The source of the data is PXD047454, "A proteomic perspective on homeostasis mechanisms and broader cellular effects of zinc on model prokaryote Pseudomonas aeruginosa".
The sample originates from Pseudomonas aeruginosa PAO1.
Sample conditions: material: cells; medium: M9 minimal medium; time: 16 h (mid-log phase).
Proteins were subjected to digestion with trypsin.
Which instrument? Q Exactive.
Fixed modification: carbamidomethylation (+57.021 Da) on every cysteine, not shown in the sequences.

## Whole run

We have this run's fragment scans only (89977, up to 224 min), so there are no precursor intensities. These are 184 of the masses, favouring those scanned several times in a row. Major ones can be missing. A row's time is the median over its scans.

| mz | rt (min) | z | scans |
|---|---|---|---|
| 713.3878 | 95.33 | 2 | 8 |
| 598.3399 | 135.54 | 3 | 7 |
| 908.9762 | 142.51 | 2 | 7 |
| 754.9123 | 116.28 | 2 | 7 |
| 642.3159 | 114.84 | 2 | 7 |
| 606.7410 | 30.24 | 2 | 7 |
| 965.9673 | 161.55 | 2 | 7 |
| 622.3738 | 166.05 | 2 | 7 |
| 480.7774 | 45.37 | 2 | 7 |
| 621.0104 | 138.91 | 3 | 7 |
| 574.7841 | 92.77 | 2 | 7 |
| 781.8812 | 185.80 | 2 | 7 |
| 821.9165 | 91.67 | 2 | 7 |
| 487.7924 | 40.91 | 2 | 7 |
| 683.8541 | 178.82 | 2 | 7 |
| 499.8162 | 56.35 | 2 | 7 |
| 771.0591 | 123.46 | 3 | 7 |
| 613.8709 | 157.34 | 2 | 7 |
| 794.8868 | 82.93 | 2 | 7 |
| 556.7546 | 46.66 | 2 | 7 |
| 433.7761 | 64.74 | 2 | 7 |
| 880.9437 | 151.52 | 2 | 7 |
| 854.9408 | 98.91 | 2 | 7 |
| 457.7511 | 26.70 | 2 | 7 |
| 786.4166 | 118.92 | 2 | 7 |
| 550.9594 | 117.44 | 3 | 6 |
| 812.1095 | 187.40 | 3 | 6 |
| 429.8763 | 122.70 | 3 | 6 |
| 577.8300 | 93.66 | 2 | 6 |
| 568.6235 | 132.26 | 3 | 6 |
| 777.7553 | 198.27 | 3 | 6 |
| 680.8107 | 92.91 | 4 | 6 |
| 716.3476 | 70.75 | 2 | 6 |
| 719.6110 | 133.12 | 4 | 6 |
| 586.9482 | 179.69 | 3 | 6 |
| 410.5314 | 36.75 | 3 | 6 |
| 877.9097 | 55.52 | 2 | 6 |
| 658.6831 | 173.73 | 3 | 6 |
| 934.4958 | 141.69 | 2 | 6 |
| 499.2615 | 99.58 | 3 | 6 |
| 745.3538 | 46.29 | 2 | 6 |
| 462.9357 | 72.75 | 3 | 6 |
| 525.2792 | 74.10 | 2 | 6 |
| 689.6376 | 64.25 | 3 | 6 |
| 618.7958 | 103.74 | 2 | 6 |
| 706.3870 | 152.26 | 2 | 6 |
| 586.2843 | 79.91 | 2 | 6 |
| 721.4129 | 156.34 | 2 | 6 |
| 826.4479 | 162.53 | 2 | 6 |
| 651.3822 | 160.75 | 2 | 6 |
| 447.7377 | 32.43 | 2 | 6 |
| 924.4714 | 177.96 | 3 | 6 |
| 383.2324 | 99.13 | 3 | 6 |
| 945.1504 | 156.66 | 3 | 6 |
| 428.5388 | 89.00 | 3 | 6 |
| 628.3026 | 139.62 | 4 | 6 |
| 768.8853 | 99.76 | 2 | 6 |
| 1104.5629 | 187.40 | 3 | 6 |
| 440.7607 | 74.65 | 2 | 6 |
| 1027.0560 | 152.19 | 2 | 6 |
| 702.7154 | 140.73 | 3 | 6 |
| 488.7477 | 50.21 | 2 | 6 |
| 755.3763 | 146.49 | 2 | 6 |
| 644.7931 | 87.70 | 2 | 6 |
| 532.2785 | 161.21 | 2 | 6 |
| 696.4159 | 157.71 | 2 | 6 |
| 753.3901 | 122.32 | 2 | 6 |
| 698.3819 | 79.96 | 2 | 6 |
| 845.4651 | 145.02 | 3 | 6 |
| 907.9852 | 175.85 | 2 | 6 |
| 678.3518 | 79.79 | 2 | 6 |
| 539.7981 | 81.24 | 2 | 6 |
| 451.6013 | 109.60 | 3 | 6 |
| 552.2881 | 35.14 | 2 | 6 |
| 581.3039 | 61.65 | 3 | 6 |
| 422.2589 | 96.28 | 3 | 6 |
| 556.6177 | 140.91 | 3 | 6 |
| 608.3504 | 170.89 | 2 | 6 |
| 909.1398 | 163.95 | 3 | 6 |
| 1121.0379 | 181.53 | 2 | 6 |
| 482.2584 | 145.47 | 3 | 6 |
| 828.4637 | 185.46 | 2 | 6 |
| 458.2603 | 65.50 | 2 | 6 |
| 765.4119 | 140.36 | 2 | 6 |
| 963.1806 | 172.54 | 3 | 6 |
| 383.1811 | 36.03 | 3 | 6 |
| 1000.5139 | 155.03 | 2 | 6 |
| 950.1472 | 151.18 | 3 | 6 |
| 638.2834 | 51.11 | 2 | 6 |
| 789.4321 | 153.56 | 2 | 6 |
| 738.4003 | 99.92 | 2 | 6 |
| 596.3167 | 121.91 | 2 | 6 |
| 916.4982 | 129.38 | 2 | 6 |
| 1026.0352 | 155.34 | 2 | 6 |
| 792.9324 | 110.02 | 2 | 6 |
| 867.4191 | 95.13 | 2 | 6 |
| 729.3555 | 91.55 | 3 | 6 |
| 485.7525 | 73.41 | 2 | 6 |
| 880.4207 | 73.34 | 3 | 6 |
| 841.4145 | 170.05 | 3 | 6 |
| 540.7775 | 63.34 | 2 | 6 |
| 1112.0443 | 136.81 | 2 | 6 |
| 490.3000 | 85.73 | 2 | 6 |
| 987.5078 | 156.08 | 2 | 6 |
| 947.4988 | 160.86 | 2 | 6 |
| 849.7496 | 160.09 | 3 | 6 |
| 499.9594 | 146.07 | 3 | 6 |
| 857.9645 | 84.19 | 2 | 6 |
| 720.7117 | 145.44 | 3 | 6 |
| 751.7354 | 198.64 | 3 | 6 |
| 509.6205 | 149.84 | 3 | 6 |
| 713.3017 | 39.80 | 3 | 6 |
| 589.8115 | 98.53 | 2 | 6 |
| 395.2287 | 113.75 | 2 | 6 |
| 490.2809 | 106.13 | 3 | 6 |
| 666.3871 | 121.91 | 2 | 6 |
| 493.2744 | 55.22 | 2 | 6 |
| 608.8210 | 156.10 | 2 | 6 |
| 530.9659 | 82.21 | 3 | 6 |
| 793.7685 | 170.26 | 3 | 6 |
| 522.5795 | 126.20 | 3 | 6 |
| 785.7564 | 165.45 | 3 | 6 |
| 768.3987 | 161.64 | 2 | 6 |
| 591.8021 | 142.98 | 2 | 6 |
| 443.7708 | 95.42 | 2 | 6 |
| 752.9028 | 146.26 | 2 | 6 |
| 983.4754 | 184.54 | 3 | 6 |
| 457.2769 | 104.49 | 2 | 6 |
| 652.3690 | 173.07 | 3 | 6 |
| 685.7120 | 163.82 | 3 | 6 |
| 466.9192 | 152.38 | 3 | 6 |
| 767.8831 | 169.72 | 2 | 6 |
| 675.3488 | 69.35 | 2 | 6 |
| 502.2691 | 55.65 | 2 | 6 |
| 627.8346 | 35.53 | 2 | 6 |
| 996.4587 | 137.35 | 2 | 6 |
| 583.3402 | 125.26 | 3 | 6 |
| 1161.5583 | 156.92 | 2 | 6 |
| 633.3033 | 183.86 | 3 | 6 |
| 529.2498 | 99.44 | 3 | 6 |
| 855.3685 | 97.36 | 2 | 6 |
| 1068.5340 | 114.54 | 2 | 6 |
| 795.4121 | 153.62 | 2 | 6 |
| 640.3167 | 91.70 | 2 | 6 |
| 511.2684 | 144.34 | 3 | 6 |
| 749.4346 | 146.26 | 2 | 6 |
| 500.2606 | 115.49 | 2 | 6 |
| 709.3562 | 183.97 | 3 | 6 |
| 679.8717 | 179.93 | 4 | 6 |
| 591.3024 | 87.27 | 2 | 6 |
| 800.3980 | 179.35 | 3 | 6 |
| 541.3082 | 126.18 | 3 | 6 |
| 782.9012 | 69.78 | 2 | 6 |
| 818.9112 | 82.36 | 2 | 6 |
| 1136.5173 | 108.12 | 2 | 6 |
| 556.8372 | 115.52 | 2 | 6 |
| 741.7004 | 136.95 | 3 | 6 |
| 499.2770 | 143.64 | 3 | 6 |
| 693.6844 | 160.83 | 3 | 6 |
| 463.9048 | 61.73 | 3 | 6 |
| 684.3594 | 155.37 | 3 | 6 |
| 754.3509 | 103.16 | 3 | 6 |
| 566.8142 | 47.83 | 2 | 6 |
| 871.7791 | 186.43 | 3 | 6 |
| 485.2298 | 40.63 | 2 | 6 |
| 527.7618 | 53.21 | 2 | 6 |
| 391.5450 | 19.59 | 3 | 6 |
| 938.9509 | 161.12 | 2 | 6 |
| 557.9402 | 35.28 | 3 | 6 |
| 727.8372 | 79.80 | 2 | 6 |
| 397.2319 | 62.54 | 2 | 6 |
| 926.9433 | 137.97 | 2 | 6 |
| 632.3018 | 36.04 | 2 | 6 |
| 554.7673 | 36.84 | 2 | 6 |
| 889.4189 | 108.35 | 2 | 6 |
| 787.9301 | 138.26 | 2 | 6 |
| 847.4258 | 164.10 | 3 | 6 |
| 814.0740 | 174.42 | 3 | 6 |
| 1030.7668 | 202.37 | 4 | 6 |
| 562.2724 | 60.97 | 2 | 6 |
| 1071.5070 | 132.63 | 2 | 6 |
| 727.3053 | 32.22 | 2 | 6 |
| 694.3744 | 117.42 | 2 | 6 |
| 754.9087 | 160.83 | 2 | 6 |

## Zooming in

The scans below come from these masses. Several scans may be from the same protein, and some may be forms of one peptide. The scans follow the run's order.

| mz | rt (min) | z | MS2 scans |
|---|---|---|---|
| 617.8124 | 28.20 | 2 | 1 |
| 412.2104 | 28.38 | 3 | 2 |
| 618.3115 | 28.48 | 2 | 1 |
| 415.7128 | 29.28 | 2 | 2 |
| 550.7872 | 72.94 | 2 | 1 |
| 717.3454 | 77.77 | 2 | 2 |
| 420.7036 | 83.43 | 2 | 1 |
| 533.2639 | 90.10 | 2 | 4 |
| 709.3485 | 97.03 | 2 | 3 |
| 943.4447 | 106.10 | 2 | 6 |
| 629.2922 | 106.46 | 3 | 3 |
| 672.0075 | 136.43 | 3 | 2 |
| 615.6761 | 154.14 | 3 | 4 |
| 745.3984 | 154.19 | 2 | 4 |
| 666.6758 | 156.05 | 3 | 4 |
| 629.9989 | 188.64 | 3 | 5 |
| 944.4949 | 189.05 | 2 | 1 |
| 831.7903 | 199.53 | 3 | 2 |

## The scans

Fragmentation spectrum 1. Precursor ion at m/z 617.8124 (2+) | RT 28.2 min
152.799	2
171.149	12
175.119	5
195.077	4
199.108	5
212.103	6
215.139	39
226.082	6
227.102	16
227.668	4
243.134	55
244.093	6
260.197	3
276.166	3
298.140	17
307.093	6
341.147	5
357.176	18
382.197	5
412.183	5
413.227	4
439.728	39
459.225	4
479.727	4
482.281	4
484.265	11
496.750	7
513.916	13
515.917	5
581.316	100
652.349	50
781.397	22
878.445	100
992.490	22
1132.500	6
Suggested sequence: LENPEAPAHTR, 0.99
Protein: Probable aldehyde dehydrogenase (PA2378, Q9I1A1)
Fragment ions: {"175.119": "y1", "276.166": "y2", "413.227": "y3", "484.265": "y4", "581.316": "y5", "652.349": "y6", "781.397": "y7", "878.445": "y8", "439.728": "y8++", "992.490": "y9", "496.750": "y9++", "243.134": "b2", "357.176": "b3", "382.197": "y7-H2O++", "215.139": "a2", "199.108": "int(PE-CO)", "212.103": "int(NP)", "226.082": "int(EN-H2O)", "227.102": "int(PE)", "244.093": "int(EN)", "298.140": "int(PEA)", "341.147": "int(ENP)", "412.183": "int(NPEA)"}

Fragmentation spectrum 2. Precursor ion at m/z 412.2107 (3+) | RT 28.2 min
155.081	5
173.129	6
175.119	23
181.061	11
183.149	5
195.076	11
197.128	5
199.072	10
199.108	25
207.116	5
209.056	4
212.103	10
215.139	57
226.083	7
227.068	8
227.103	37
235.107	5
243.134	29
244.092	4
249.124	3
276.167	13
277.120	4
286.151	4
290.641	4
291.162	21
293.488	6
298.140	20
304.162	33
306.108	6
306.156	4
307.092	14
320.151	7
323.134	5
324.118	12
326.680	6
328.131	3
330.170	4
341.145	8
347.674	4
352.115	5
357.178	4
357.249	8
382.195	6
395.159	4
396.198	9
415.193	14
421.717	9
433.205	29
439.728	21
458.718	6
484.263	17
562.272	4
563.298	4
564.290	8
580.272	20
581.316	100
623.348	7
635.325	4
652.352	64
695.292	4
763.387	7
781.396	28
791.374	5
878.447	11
Same neutral mass as scan 1, at another charge and at about the same time. Recurring here: scan 1's y1, y2, y4, y5, y6, y7, y8 and y8++.
Suggested sequence: LENPEAPAHTR, 0.99
Protein: Probable aldehyde dehydrogenase (PA2378, Q9I1A1)
Fragment ions: {"175.119": "y1", "276.167": "y2", "207.116": "y3++", "484.263": "y4", "581.316": "y5", "291.162": "y5++", "652.352": "y6", "326.680": "y6++", "781.396": "y7", "878.447": "y8", "439.728": "y8++", "293.488": "y8+++", "243.134": "b2", "357.178": "b3", "396.198": "y3-NH3", "564.290": "y5-NH3", "635.325": "y6-NH3", "763.387": "y7-H2O", "382.195": "y7-H2O++", "215.139": "a2", "199.108": "int(PE-CO)", "212.103": "int(NP)", "226.083": "int(EN-H2O)", "227.103": "int(PE)", "244.092": "int(EN)", "298.140": "int(PEA)", "306.156": "int(PAH)", "323.134": "int(ENP-H2O)", "341.145": "int(ENP)"}

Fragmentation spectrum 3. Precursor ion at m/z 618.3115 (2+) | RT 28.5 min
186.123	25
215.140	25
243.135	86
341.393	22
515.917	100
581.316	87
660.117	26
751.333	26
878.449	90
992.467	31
Suggested sequence: LENPEAPAHTR picked at isotope +1, 0.80
Protein: Probable aldehyde dehydrogenase (PA2378, Q9I1A1), if the peptide is right
Fragment ions: {"581.316": "y5", "878.449": "y8", "243.135": "b2", "215.140": "a2"}

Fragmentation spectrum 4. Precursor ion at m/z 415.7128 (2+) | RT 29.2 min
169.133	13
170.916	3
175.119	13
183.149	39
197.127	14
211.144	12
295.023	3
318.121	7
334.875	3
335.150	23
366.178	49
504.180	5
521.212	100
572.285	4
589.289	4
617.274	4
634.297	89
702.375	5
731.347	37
Suggested sequence: VPLGECR, 0.99
Protein: Probable aldehyde dehydrogenase (PA2378, Q9I1A1)
Fragment ions: {"175.119": "y1", "335.150": "y2", "521.212": "y4", "634.297": "y5", "731.347": "y6", "366.178": "y6++", "197.127": "b2", "318.121": "y2-NH3", "504.180": "y4-NH3", "617.274": "y5-NH3", "169.133": "a2", "183.149": "int(PL-CO)", "211.144": "int(PL)"}

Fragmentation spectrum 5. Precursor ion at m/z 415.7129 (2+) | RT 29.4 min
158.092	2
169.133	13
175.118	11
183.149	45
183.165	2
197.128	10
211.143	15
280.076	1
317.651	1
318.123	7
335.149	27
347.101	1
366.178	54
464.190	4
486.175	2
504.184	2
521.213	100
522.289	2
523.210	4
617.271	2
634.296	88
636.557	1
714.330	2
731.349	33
Same precursor as scan 4 and at about the same time. The peaks in common include scan 4's b2, y1, y2, y4, y5, y6 and y6++.
Suggested sequence: VPLGECR, 0.99
Protein: Probable aldehyde dehydrogenase (PA2378, Q9I1A1)
Fragment ions: {"175.118": "y1", "335.149": "y2", "464.190": "y3", "521.213": "y4", "634.296": "y5", "317.651": "y5++", "731.349": "y6", "366.178": "y6++", "197.128": "b2", "158.092": "y1-NH3", "318.123": "y2-NH3", "504.184": "y4-NH3", "617.271": "y5-NH3", "169.133": "a2", "183.149": "int(PL-CO)", "211.143": "int(PL)", "347.101": "int(GEC)"}

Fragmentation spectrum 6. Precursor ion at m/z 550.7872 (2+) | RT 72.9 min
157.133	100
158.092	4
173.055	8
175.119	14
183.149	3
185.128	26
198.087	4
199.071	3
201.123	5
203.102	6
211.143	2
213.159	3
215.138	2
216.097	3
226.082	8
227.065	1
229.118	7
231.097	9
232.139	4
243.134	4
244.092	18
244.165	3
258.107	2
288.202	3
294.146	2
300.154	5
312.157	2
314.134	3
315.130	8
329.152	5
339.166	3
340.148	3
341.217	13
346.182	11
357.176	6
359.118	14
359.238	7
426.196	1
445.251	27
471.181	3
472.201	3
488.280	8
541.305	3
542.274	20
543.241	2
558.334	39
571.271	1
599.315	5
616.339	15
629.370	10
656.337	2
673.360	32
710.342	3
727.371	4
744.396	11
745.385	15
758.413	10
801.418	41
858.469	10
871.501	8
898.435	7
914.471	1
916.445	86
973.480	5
Suggested sequence: AIDGADIVNGR, 0.99
Protein: Probable aldehyde dehydrogenase (PA2378, Q9I1A1)
Fragment ions: {"175.119": "y1", "232.139": "y2", "346.182": "y3", "445.251": "y4", "558.334": "y5", "673.360": "y6", "744.396": "y7", "801.418": "y8", "916.445": "y9", "185.128": "b2", "300.154": "b3", "357.176": "b4", "543.241": "b6", "158.092": "y1-NH3", "329.152": "y3-NH3", "541.305": "y5-NH3", "727.371": "y7-NH3", "898.435": "y9-H2O", "339.166": "b4-H2O", "157.133": "a2", "542.274": "parent-NH3++", "173.055": "int(DG)", "201.123": "int(ID-CO)", "213.159": "int(IV)", "229.118": "int(ID)", "359.118": "int(DGAD)"}
Probable co-eluting peptide: QDLEQEALR, 2+, precursor 551.28. Ions: b2 244.092, y2 288.202, y3 359.238, y4 488.280, y5 616.339, y6 745.385, y7 858.469

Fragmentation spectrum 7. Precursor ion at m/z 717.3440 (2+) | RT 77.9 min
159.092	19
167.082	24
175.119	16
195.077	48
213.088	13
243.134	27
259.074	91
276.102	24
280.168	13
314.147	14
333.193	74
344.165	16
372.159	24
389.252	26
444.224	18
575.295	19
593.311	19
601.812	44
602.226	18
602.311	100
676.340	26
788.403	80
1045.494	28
Suggested sequence: QM[Oxidation]LEQAAANQWK, 0.90
Protein: Probable aldehyde dehydrogenase (PA2378, Q9I1A1)
Fragment ions: {"333.193": "y2", "575.295": "y4", "788.403": "y7", "276.102": "b2", "444.224": "y3-NH3", "259.074": "b2-NH3", "372.159": "b3-NH3", "243.134": "int(LE)", "314.147": "int(ANQ)", "159.092": "imm. W"}

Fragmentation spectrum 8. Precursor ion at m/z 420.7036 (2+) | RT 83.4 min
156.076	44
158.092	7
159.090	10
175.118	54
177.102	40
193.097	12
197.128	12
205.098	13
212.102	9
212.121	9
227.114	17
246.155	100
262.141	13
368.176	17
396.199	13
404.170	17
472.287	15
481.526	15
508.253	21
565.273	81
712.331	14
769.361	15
Suggested sequence: AGFGFDAR, 0.99
Protein: Probable aldehyde dehydrogenase (PA2378, Q9I1A1)
Fragment ions: {"175.118": "y1", "246.155": "y2", "508.253": "y4", "565.273": "y5", "712.331": "y6", "769.361": "y7", "158.092": "y1-NH3", "177.102": "int(GF-CO)", "205.098": "int(GF)"}

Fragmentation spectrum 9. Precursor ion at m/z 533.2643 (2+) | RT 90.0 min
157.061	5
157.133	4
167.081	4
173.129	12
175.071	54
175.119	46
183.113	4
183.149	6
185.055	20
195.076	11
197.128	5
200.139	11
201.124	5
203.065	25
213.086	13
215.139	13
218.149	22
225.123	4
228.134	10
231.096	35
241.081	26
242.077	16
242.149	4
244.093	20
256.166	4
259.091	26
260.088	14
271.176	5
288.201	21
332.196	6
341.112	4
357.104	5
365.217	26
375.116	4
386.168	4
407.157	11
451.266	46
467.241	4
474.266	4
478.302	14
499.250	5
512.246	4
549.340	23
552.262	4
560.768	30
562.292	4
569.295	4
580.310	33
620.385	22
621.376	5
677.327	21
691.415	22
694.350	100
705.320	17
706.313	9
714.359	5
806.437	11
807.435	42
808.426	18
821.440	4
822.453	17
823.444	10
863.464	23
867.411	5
Suggested sequence: DSGDAAALFAK, 0.99
Protein: Probable aldehyde dehydrogenase (PA2378, Q9I1A1)
Fragment ions: {"218.149": "y2", "365.217": "y3", "478.302": "y4", "549.340": "y5", "620.385": "y6", "691.415": "y7", "806.437": "y8", "863.464": "y9", "203.065": "b2", "260.088": "b3", "375.116": "b4", "200.139": "y2-H2O", "201.124": "y2-NH3", "467.241": "y10-NH3++", "185.055": "b2-H2O", "242.077": "b3-H2O", "357.104": "b4-H2O", "175.071": "a2", "244.093": "int(GDA)", "256.166": "int(AAL)", "332.196": "int(ALF)"}
Probable co-eluting peptide: EEINEYLR, 2+, precursor 533.26. Ions: y1 175.119, b2 259.091, y2 288.201, y3 451.266, y4 580.310, y5 694.350, y6 807.435

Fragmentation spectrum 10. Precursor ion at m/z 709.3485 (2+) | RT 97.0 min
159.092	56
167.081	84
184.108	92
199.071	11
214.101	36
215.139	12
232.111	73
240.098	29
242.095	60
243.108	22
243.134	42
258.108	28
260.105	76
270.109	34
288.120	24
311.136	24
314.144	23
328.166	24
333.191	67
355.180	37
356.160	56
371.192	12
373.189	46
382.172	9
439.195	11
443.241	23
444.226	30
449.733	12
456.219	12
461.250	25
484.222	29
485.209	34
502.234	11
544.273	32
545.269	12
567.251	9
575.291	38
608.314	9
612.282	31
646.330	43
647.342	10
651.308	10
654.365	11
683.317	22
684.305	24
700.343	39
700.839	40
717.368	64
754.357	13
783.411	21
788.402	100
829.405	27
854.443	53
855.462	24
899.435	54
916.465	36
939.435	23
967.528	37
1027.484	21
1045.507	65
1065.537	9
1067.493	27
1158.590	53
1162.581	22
Compared with scan 7, this peptide measures about 15.99 Da lighter. The peaks in common include scan 7's y2, y4 and y7. Moved by the same mass: scan 7's b2 to 260.105.
Suggested sequence: QMLEQAAANQWK, 0.99
Protein: Probable aldehyde dehydrogenase (PA2378, Q9I1A1)
Fragment ions: {"333.191": "y2", "461.250": "y3", "575.291": "y4", "646.330": "y5", "717.368": "y6", "788.402": "y7", "916.465": "y8", "1045.507": "y9", "1158.590": "y10", "260.105": "b2", "373.189": "b3", "502.234": "b4", "443.241": "y3-H2O", "444.226": "y3-NH3", "899.435": "y8-NH3", "1027.484": "y9-H2O", "242.095": "b2-H2O", "355.180": "b3-H2O", "356.160": "b3-NH3", "484.222": "b4-H2O", "485.209": "b4-NH3", "612.282": "b5-H2O", "683.317": "b6-H2O", "684.305": "b6-NH3", "754.357": "b7-H2O", "939.435": "b9-H2O", "1067.493": "b10-H2O", "232.111": "a2", "700.343": "parent-H2O++", "700.839": "parent-NH3++", "215.139": "int(LE-CO)", "240.098": "int(EQ-H2O)", "243.108": "int(NQ)", "243.134": "int(LE)", "258.108": "int(EQ)", "314.144": "int(ANQ)", "371.192": "int(LEQ)", "159.092": "imm. W"}

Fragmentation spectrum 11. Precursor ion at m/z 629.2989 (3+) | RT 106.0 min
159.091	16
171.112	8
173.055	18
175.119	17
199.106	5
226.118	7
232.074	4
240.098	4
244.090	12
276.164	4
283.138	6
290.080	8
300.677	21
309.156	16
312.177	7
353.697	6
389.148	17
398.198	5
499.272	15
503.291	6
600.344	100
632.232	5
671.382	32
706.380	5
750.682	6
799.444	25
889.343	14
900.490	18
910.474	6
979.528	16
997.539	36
Suggested sequence: DGACEVWAPTQAPQVTR, 0.99
Protein: Probable aldehyde dehydrogenase (PA2378, Q9I1A1)
Fragment ions: {"175.119": "y1", "276.164": "y2", "503.291": "y4", "600.344": "y5", "300.677": "y5++", "671.382": "y6", "799.444": "y7", "900.490": "y8", "997.539": "y9", "499.272": "y9++", "173.055": "b2", "244.090": "b3", "632.232": "b6", "889.343": "b8", "979.528": "y9-H2O", "171.112": "int(PT-CO)", "199.106": "int(PT)", "226.118": "int(PQ)", "232.074": "int(AC)", "290.080": "int(CE)", "389.148": "int(CEV)", "159.091": "imm. W"}

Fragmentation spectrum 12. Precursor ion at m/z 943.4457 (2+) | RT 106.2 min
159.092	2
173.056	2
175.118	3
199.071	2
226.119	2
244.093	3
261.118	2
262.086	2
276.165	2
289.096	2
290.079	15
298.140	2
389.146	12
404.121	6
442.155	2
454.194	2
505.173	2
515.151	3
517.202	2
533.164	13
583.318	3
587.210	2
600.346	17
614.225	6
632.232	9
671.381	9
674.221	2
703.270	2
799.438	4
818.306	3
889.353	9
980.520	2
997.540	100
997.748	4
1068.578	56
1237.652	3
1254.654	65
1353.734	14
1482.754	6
Same neutral mass as scan 11, at another charge and at about the same time. Shared peaks include that scan's b6, b8, y1, y2, y5, y6, y7 and y9.
Suggested sequence: DGACEVWAPTQAPQVTR, 0.99
Protein: Probable aldehyde dehydrogenase (PA2378, Q9I1A1)
Fragment ions: {"175.118": "y1", "276.165": "y2", "600.346": "y5", "671.381": "y6", "799.438": "y7", "997.540": "y9", "1068.578": "y10", "1254.654": "y11", "1353.734": "y12", "1482.754": "y13", "173.056": "b2", "244.093": "b3", "404.121": "b4", "533.164": "b5", "632.232": "b6", "818.306": "b7", "889.353": "b8", "583.318": "y5-NH3", "980.520": "y9-NH3", "515.151": "b5-H2O", "614.225": "b6-H2O", "505.173": "a5", "226.119": "int(PQ)", "262.086": "int(CE-CO)", "289.096": "int(GAC)", "290.079": "int(CE)", "389.146": "int(CEV)", "159.092": "imm. W"}

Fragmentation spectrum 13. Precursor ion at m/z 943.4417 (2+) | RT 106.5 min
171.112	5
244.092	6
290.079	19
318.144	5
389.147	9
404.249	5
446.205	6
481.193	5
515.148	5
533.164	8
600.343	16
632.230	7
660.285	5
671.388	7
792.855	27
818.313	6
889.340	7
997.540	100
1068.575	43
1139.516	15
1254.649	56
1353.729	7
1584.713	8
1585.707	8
The same neutral mass as scan 11, in a different charge state. Shared peaks include that scan's b3, b6, b8, y5, y6 and y9.
Suggested sequence: DGACEVWAPTQAPQVTR, 0.90
Protein: Probable aldehyde dehydrogenase (PA2378, Q9I1A1)
Fragment ions: {"600.343": "y5", "671.388": "y6", "997.540": "y9", "1068.575": "y10", "1254.649": "y11", "1353.729": "y12", "244.092": "b3", "533.164": "b5", "632.230": "b6", "818.313": "b7", "889.340": "b8", "515.148": "b5-H2O", "290.079": "int(CE)", "389.147": "int(CEV)"}

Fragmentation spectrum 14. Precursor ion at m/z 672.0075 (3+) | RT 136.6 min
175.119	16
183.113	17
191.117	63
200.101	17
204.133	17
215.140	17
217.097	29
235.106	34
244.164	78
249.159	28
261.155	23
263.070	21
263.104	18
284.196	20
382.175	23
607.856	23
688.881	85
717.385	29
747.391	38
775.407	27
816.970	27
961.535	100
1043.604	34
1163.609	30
Suggested sequence: FDDM[Oxidation]LYAVVARPPVYGGK, 0.90
Protein: Probable aldehyde dehydrogenase (PA2378, Q9I1A1)
Fragment ions: {"204.133": "y2", "261.155": "y3", "717.385": "y7", "1043.604": "y10", "688.881": "y13++", "263.104": "b2", "235.106": "a2"}

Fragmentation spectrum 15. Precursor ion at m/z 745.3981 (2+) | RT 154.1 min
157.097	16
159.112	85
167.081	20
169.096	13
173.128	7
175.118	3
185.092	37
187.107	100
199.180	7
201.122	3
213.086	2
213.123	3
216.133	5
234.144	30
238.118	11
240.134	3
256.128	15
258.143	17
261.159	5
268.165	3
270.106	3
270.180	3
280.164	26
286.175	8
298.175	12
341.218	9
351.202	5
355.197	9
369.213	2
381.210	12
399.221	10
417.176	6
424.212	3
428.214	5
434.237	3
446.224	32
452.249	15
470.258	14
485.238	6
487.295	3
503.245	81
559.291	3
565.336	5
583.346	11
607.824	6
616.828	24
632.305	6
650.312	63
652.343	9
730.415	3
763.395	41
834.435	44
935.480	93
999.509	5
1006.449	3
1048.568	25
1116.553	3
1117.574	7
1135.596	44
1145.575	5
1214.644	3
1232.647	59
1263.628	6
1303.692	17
Suggested sequence: SVAPSITALFGPDSK, 0.99
Protein: Probable aldehyde dehydrogenase (PA2378, Q9I1A1)
Fragment ions: {"234.144": "y2", "446.224": "y4", "503.245": "y5", "650.312": "y6", "763.395": "y7", "834.435": "y8", "935.480": "y9", "1048.568": "y10", "1135.596": "y11", "1232.647": "y12", "616.828": "y12++", "1303.692": "y13", "652.343": "y13++", "187.107": "b2", "258.143": "b3", "355.197": "b4", "216.133": "y2-H2O", "428.214": "y4-H2O", "485.238": "y5-H2O", "632.305": "y6-H2O", "559.291": "y11-H2O++", "1214.644": "y12-H2O", "607.824": "y12-H2O++", "169.096": "b2-H2O", "240.134": "b3-H2O", "159.112": "a2", "157.097": "int(PS-CO)", "167.081": "int(PS-H2O)", "173.128": "int(SI-CO)", "185.092": "int(PS)", "201.122": "int(SI)", "213.086": "int(PD)", "238.118": "int(APS-H2O)", "256.128": "int(APS)", "261.159": "int(LF)", "268.165": "int(VAP)", "270.106": "int(GPD)", "280.164": "int(PSI-H2O)", "286.175": "int(ITA)", "298.175": "int(PSI)", "369.213": "int(APSI)", "399.221": "int(PSIT)", "417.176": "int(FGPD)", "470.258": "int(PSITA)", "583.346": "int(PSITAL)"}

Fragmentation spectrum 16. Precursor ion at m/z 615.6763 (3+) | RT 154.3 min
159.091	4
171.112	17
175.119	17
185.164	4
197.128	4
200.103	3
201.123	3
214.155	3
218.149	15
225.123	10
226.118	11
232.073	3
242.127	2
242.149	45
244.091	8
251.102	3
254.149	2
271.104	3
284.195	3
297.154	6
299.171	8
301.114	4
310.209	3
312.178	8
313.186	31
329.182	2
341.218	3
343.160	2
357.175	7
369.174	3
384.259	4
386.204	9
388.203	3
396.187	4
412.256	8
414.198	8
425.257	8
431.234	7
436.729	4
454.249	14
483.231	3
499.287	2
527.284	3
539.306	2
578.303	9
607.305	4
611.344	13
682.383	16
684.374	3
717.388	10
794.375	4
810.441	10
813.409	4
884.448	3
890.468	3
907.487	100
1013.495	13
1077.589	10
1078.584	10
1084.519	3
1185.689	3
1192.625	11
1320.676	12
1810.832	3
Suggested sequence: LQAVLGADGLPQAWLHR, 0.99
Protein: Probable aldehyde dehydrogenase (PA2378, Q9I1A1)
Fragment ions: {"175.119": "y1", "312.178": "y2", "425.257": "y3", "611.344": "y4", "682.383": "y5", "810.441": "y6", "907.487": "y7", "454.249": "y7++", "1077.589": "y9", "539.306": "y9++", "1192.625": "y10", "1320.676": "y12", "717.388": "y13++", "242.149": "b2", "313.186": "b3", "412.256": "b4", "890.468": "y7-NH3", "225.123": "b2-NH3", "214.155": "a2", "384.259": "a4", "171.112": "int(AV)", "200.103": "int(QA)", "226.118": "int(PQ)", "244.091": "int(GAD)", "284.195": "int(AVL)", "297.154": "int(PQA)", "299.171": "int(QAV)", "301.114": "int(GADG)", "341.218": "int(AVLG)", "357.175": "int(LGAD)", "159.091": "imm. W", "1078.584": "y9 M+1"}

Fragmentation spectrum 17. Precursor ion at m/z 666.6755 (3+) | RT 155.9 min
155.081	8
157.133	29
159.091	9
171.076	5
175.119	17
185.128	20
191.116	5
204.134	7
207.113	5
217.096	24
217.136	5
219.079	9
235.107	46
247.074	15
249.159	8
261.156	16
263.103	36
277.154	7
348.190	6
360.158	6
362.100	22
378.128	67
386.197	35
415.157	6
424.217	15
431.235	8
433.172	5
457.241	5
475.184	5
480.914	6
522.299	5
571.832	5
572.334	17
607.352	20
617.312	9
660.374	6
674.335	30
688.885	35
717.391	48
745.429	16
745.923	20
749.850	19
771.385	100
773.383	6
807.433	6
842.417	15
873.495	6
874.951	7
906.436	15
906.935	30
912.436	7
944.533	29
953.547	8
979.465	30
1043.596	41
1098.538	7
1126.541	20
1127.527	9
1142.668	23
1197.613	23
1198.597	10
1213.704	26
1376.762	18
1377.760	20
Against scan 14, the neutral mass is about 16.00 Da lighter. Shared peaks include that scan's b2, y2, y3, y7, y10 and y13++.
Suggested sequence: FDDMLYAVVARPPVYGGK, 0.99
Protein: Probable aldehyde dehydrogenase (PA2378, Q9I1A1)
Fragment ions: {"204.134": "y2", "261.156": "y3", "424.217": "y4", "717.391": "y7", "873.495": "y8", "944.533": "y9", "1043.596": "y10", "522.299": "y10++", "1142.668": "y11", "571.832": "y11++", "1213.704": "y12", "607.352": "y12++", "1376.762": "y13", "688.885": "y13++", "745.429": "y14++", "263.103": "b2", "378.128": "b3", "235.107": "a2", "219.079": "int(DM-CO)", "247.074": "int(DM)", "249.159": "int(LY-CO)", "277.154": "int(LY)", "348.190": "int(LYA)", "360.158": "int(DML)", "362.100": "int(DDM)", "457.241": "int(PPVY)", "475.184": "int(DDML)", "1377.760": "y13 M+1"}

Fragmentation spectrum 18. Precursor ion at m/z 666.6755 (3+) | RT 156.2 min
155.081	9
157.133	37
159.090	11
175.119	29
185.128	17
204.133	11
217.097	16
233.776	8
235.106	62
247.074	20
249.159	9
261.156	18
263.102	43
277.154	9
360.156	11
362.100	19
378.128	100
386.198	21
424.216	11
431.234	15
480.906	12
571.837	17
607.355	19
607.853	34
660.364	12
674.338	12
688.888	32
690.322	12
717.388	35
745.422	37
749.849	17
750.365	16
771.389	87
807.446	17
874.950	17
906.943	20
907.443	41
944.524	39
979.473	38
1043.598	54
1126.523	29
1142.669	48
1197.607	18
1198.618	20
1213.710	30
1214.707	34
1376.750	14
Same precursor as scan 17 and at about the same time. Shared peaks include scan 17's y10, y11, y11++, y12, y12++, y13, y13++ and y14++.
Suggested sequence: FDDMLYAVVARPPVYGGK, 0.99
Protein: Probable aldehyde dehydrogenase (PA2378, Q9I1A1)
Fragment ions: {"204.133": "y2", "261.156": "y3", "424.216": "y4", "717.388": "y7", "944.524": "y9", "1043.598": "y10", "1142.669": "y11", "571.837": "y11++", "1213.710": "y12", "607.355": "y12++", "1376.750": "y13", "688.888": "y13++", "745.422": "y14++", "263.102": "b2", "378.128": "b3", "235.106": "a2", "247.074": "int(DM)", "249.159": "int(LY-CO)", "277.154": "int(LY)", "360.156": "int(DML)", "362.100": "int(DDM)", "1214.707": "y12 M+1"}

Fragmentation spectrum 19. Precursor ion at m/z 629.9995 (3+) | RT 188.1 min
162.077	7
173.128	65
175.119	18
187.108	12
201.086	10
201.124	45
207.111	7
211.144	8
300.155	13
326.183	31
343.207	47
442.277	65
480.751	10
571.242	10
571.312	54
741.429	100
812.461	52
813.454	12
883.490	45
Suggested sequence: SLSFGELAEAAAGLEVPAR, 0.90
Protein: Probable aldehyde dehydrogenase (PA2378, Q9I1A1)
Fragment ions: {"175.119": "y1", "343.207": "y3", "442.277": "y4", "571.312": "y5", "741.429": "y7", "812.461": "y8", "883.490": "y9", "201.124": "b2", "326.183": "y3-NH3", "173.128": "a2", "201.086": "int(AE)", "300.155": "int(GEL)"}

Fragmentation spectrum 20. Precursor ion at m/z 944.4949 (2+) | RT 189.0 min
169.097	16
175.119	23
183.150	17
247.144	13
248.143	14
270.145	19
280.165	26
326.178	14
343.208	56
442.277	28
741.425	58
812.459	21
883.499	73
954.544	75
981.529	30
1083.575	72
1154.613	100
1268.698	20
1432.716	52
Same neutral mass as scan 19, at another charge. Shared peaks include that scan's y1, y3, y4, y7, y8 and y9.
Suggested sequence: SLSFGELAEAAAGLEVPAR, 0.99
Protein: Probable aldehyde dehydrogenase (PA2378, Q9I1A1)
Fragment ions: {"175.119": "y1", "343.208": "y3", "442.277": "y4", "741.425": "y7", "812.459": "y8", "883.499": "y9", "954.544": "y10", "1083.575": "y11", "1154.613": "y12", "326.178": "y3-NH3", "270.145": "b3-H2O", "169.097": "int(PA)"}

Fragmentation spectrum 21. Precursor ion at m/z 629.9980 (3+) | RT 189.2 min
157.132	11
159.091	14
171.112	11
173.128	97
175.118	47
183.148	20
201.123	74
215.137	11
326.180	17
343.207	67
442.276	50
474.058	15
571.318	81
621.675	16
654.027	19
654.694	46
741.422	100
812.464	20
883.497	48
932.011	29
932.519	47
The same neutral mass as scan 20, in a different charge state and at about the same time. Recurring here: that scan's y1, y3, y4, y7, y8 and y9.
Suggested sequence: SLSFGELAEAAAGLEVPAR, 0.90
Protein: Probable aldehyde dehydrogenase (PA2378, Q9I1A1)
Fragment ions: {"175.118": "y1", "343.207": "y3", "442.276": "y4", "571.318": "y5", "741.422": "y7", "812.464": "y8", "883.497": "y9", "201.123": "b2", "326.180": "y3-NH3", "173.128": "a2", "171.112": "int(GL)"}

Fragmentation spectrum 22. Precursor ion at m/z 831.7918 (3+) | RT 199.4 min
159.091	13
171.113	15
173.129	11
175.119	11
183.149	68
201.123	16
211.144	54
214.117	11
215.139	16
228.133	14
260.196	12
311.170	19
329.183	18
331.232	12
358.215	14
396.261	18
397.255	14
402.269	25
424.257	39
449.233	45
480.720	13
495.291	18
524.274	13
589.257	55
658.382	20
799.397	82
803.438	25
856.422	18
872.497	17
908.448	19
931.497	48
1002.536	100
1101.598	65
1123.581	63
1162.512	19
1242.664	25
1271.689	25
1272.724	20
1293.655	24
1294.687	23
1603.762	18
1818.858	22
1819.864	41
Suggested sequence: PIPSEFQPLGGVAVVAQNTWAAIK, 0.99
Protein: Probable aldehyde dehydrogenase (PA2378, Q9I1A1)
Fragment ions: {"260.196": "y2", "331.232": "y3", "402.269": "y4", "803.438": "y7", "931.497": "y8", "1002.536": "y9", "1101.598": "y10", "1271.689": "y12", "211.144": "b2", "524.274": "b5", "799.397": "b7", "1123.581": "b11", "183.149": "a2", "171.113": "int(LG)", "214.117": "int(GGV)", "228.133": "int(LGG)", "424.257": "int(PLGGV)", "495.291": "int(PLGGVA)", "589.257": "int(PSEFQ)", "159.091": "imm. W"}

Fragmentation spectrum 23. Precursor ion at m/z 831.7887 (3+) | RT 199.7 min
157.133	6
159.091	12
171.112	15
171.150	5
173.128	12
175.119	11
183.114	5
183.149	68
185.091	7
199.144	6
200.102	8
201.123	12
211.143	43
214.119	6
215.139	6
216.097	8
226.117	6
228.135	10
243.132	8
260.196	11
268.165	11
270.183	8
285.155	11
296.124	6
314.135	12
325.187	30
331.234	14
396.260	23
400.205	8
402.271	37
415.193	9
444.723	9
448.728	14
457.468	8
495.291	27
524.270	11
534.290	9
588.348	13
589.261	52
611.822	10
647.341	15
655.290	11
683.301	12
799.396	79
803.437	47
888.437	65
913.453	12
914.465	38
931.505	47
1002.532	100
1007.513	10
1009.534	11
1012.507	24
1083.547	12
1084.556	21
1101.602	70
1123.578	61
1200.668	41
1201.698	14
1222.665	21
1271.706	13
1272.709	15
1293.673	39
The same precursor as scan 22 and at about the same time. The peaks in common include scan 22's y2, y3, y4, y7, y8, y9, y10 and y12.
Suggested sequence: PIPSEFQPLGGVAVVAQNTWAAIK, 0.99
Protein: Probable aldehyde dehydrogenase (PA2378, Q9I1A1)
Fragment ions: {"260.196": "y2", "331.234": "y3", "402.271": "y4", "588.348": "y5", "803.437": "y7", "931.505": "y8", "1002.532": "y9", "1101.602": "y10", "1200.668": "y11", "1271.706": "y12", "211.143": "b2", "524.270": "b5", "799.396": "b7", "1009.534": "b9", "1123.578": "b11", "1293.673": "b13", "914.465": "y8-NH3", "183.149": "a2", "171.112": "int(LG)", "171.150": "int(VV-CO)", "185.091": "int(PS)", "199.144": "int(VV)", "200.102": "int(AQ)", "214.119": "int(GGV)", "216.097": "int(NT)", "226.117": "int(QP)", "228.135": "int(LGG)", "268.165": "int(PLG)", "270.183": "int(VAV)", "285.155": "int(GGVA)", "296.124": "int(PSE-H2O)", "314.135": "int(PSE)", "325.187": "int(PLGG)", "415.193": "int(AQNT)", "495.291": "int(PLGGVA)", "589.261": "int(PSEFQ)", "159.091": "imm. W", "1272.709": "y12 M+1"}

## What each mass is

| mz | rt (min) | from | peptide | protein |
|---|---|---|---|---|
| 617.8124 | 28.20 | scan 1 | LENPEAPAHTR | Probable aldehyde dehydrogenase (Q9I1A1) |
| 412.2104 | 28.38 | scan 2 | LENPEAPAHTR | Probable aldehyde dehydrogenase (Q9I1A1) |
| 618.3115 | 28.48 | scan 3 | LENPEAPAHTR picked at isotope +1 (uncertain) | Probable aldehyde dehydrogenase (Q9I1A1), if the peptide is right |
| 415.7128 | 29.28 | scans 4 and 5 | VPLGECR | Probable aldehyde dehydrogenase (Q9I1A1) |
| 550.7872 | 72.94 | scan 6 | AIDGADIVNGR | Probable aldehyde dehydrogenase (Q9I1A1) |
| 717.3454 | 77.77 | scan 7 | QM[Oxidation]LEQAAANQWK | Probable aldehyde dehydrogenase (Q9I1A1) |
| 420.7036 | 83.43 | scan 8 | AGFGFDAR | Probable aldehyde dehydrogenase (Q9I1A1) |
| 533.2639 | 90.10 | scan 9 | DSGDAAALFAK | Probable aldehyde dehydrogenase (Q9I1A1) |
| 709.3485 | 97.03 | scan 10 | QMLEQAAANQWK | Probable aldehyde dehydrogenase (Q9I1A1) |
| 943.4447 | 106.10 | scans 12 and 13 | DGACEVWAPTQAPQVTR | Probable aldehyde dehydrogenase (Q9I1A1) |
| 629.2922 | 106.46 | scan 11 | DGACEVWAPTQAPQVTR | Probable aldehyde dehydrogenase (Q9I1A1) |
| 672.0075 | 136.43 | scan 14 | FDDM[Oxidation]LYAVVARPPVYGGK | Probable aldehyde dehydrogenase (Q9I1A1) |
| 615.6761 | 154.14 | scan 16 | LQAVLGADGLPQAWLHR | Probable aldehyde dehydrogenase (Q9I1A1) |
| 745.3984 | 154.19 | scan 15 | SVAPSITALFGPDSK | Probable aldehyde dehydrogenase (Q9I1A1) |
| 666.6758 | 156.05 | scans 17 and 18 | FDDMLYAVVARPPVYGGK | Probable aldehyde dehydrogenase (Q9I1A1) |
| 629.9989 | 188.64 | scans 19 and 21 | SLSFGELAEAAAGLEVPAR | Probable aldehyde dehydrogenase (Q9I1A1) |
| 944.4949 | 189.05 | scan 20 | SLSFGELAEAAAGLEVPAR | Probable aldehyde dehydrogenase (Q9I1A1) |
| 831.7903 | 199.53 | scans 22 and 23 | PIPSEFQPLGGVAVVAQNTWAAIK | Probable aldehyde dehydrogenase (Q9I1A1) |

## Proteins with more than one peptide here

- Scans 1, 2, 4, 5, 6, 7, 8, 9, 10, 11, 12, 13, 14, 15, 16, 17, 18, 19, 20, 21, 22 and 23: 12 peptides of Probable aldehyde dehydrogenase (PA2378, Q9I1A1). These scans cover residues 144-162, 176-194, 215-251, 276-299, 338-348, 378-394, 466-497 and 520-530 of its 771 residues. Scan 3 may belong here too.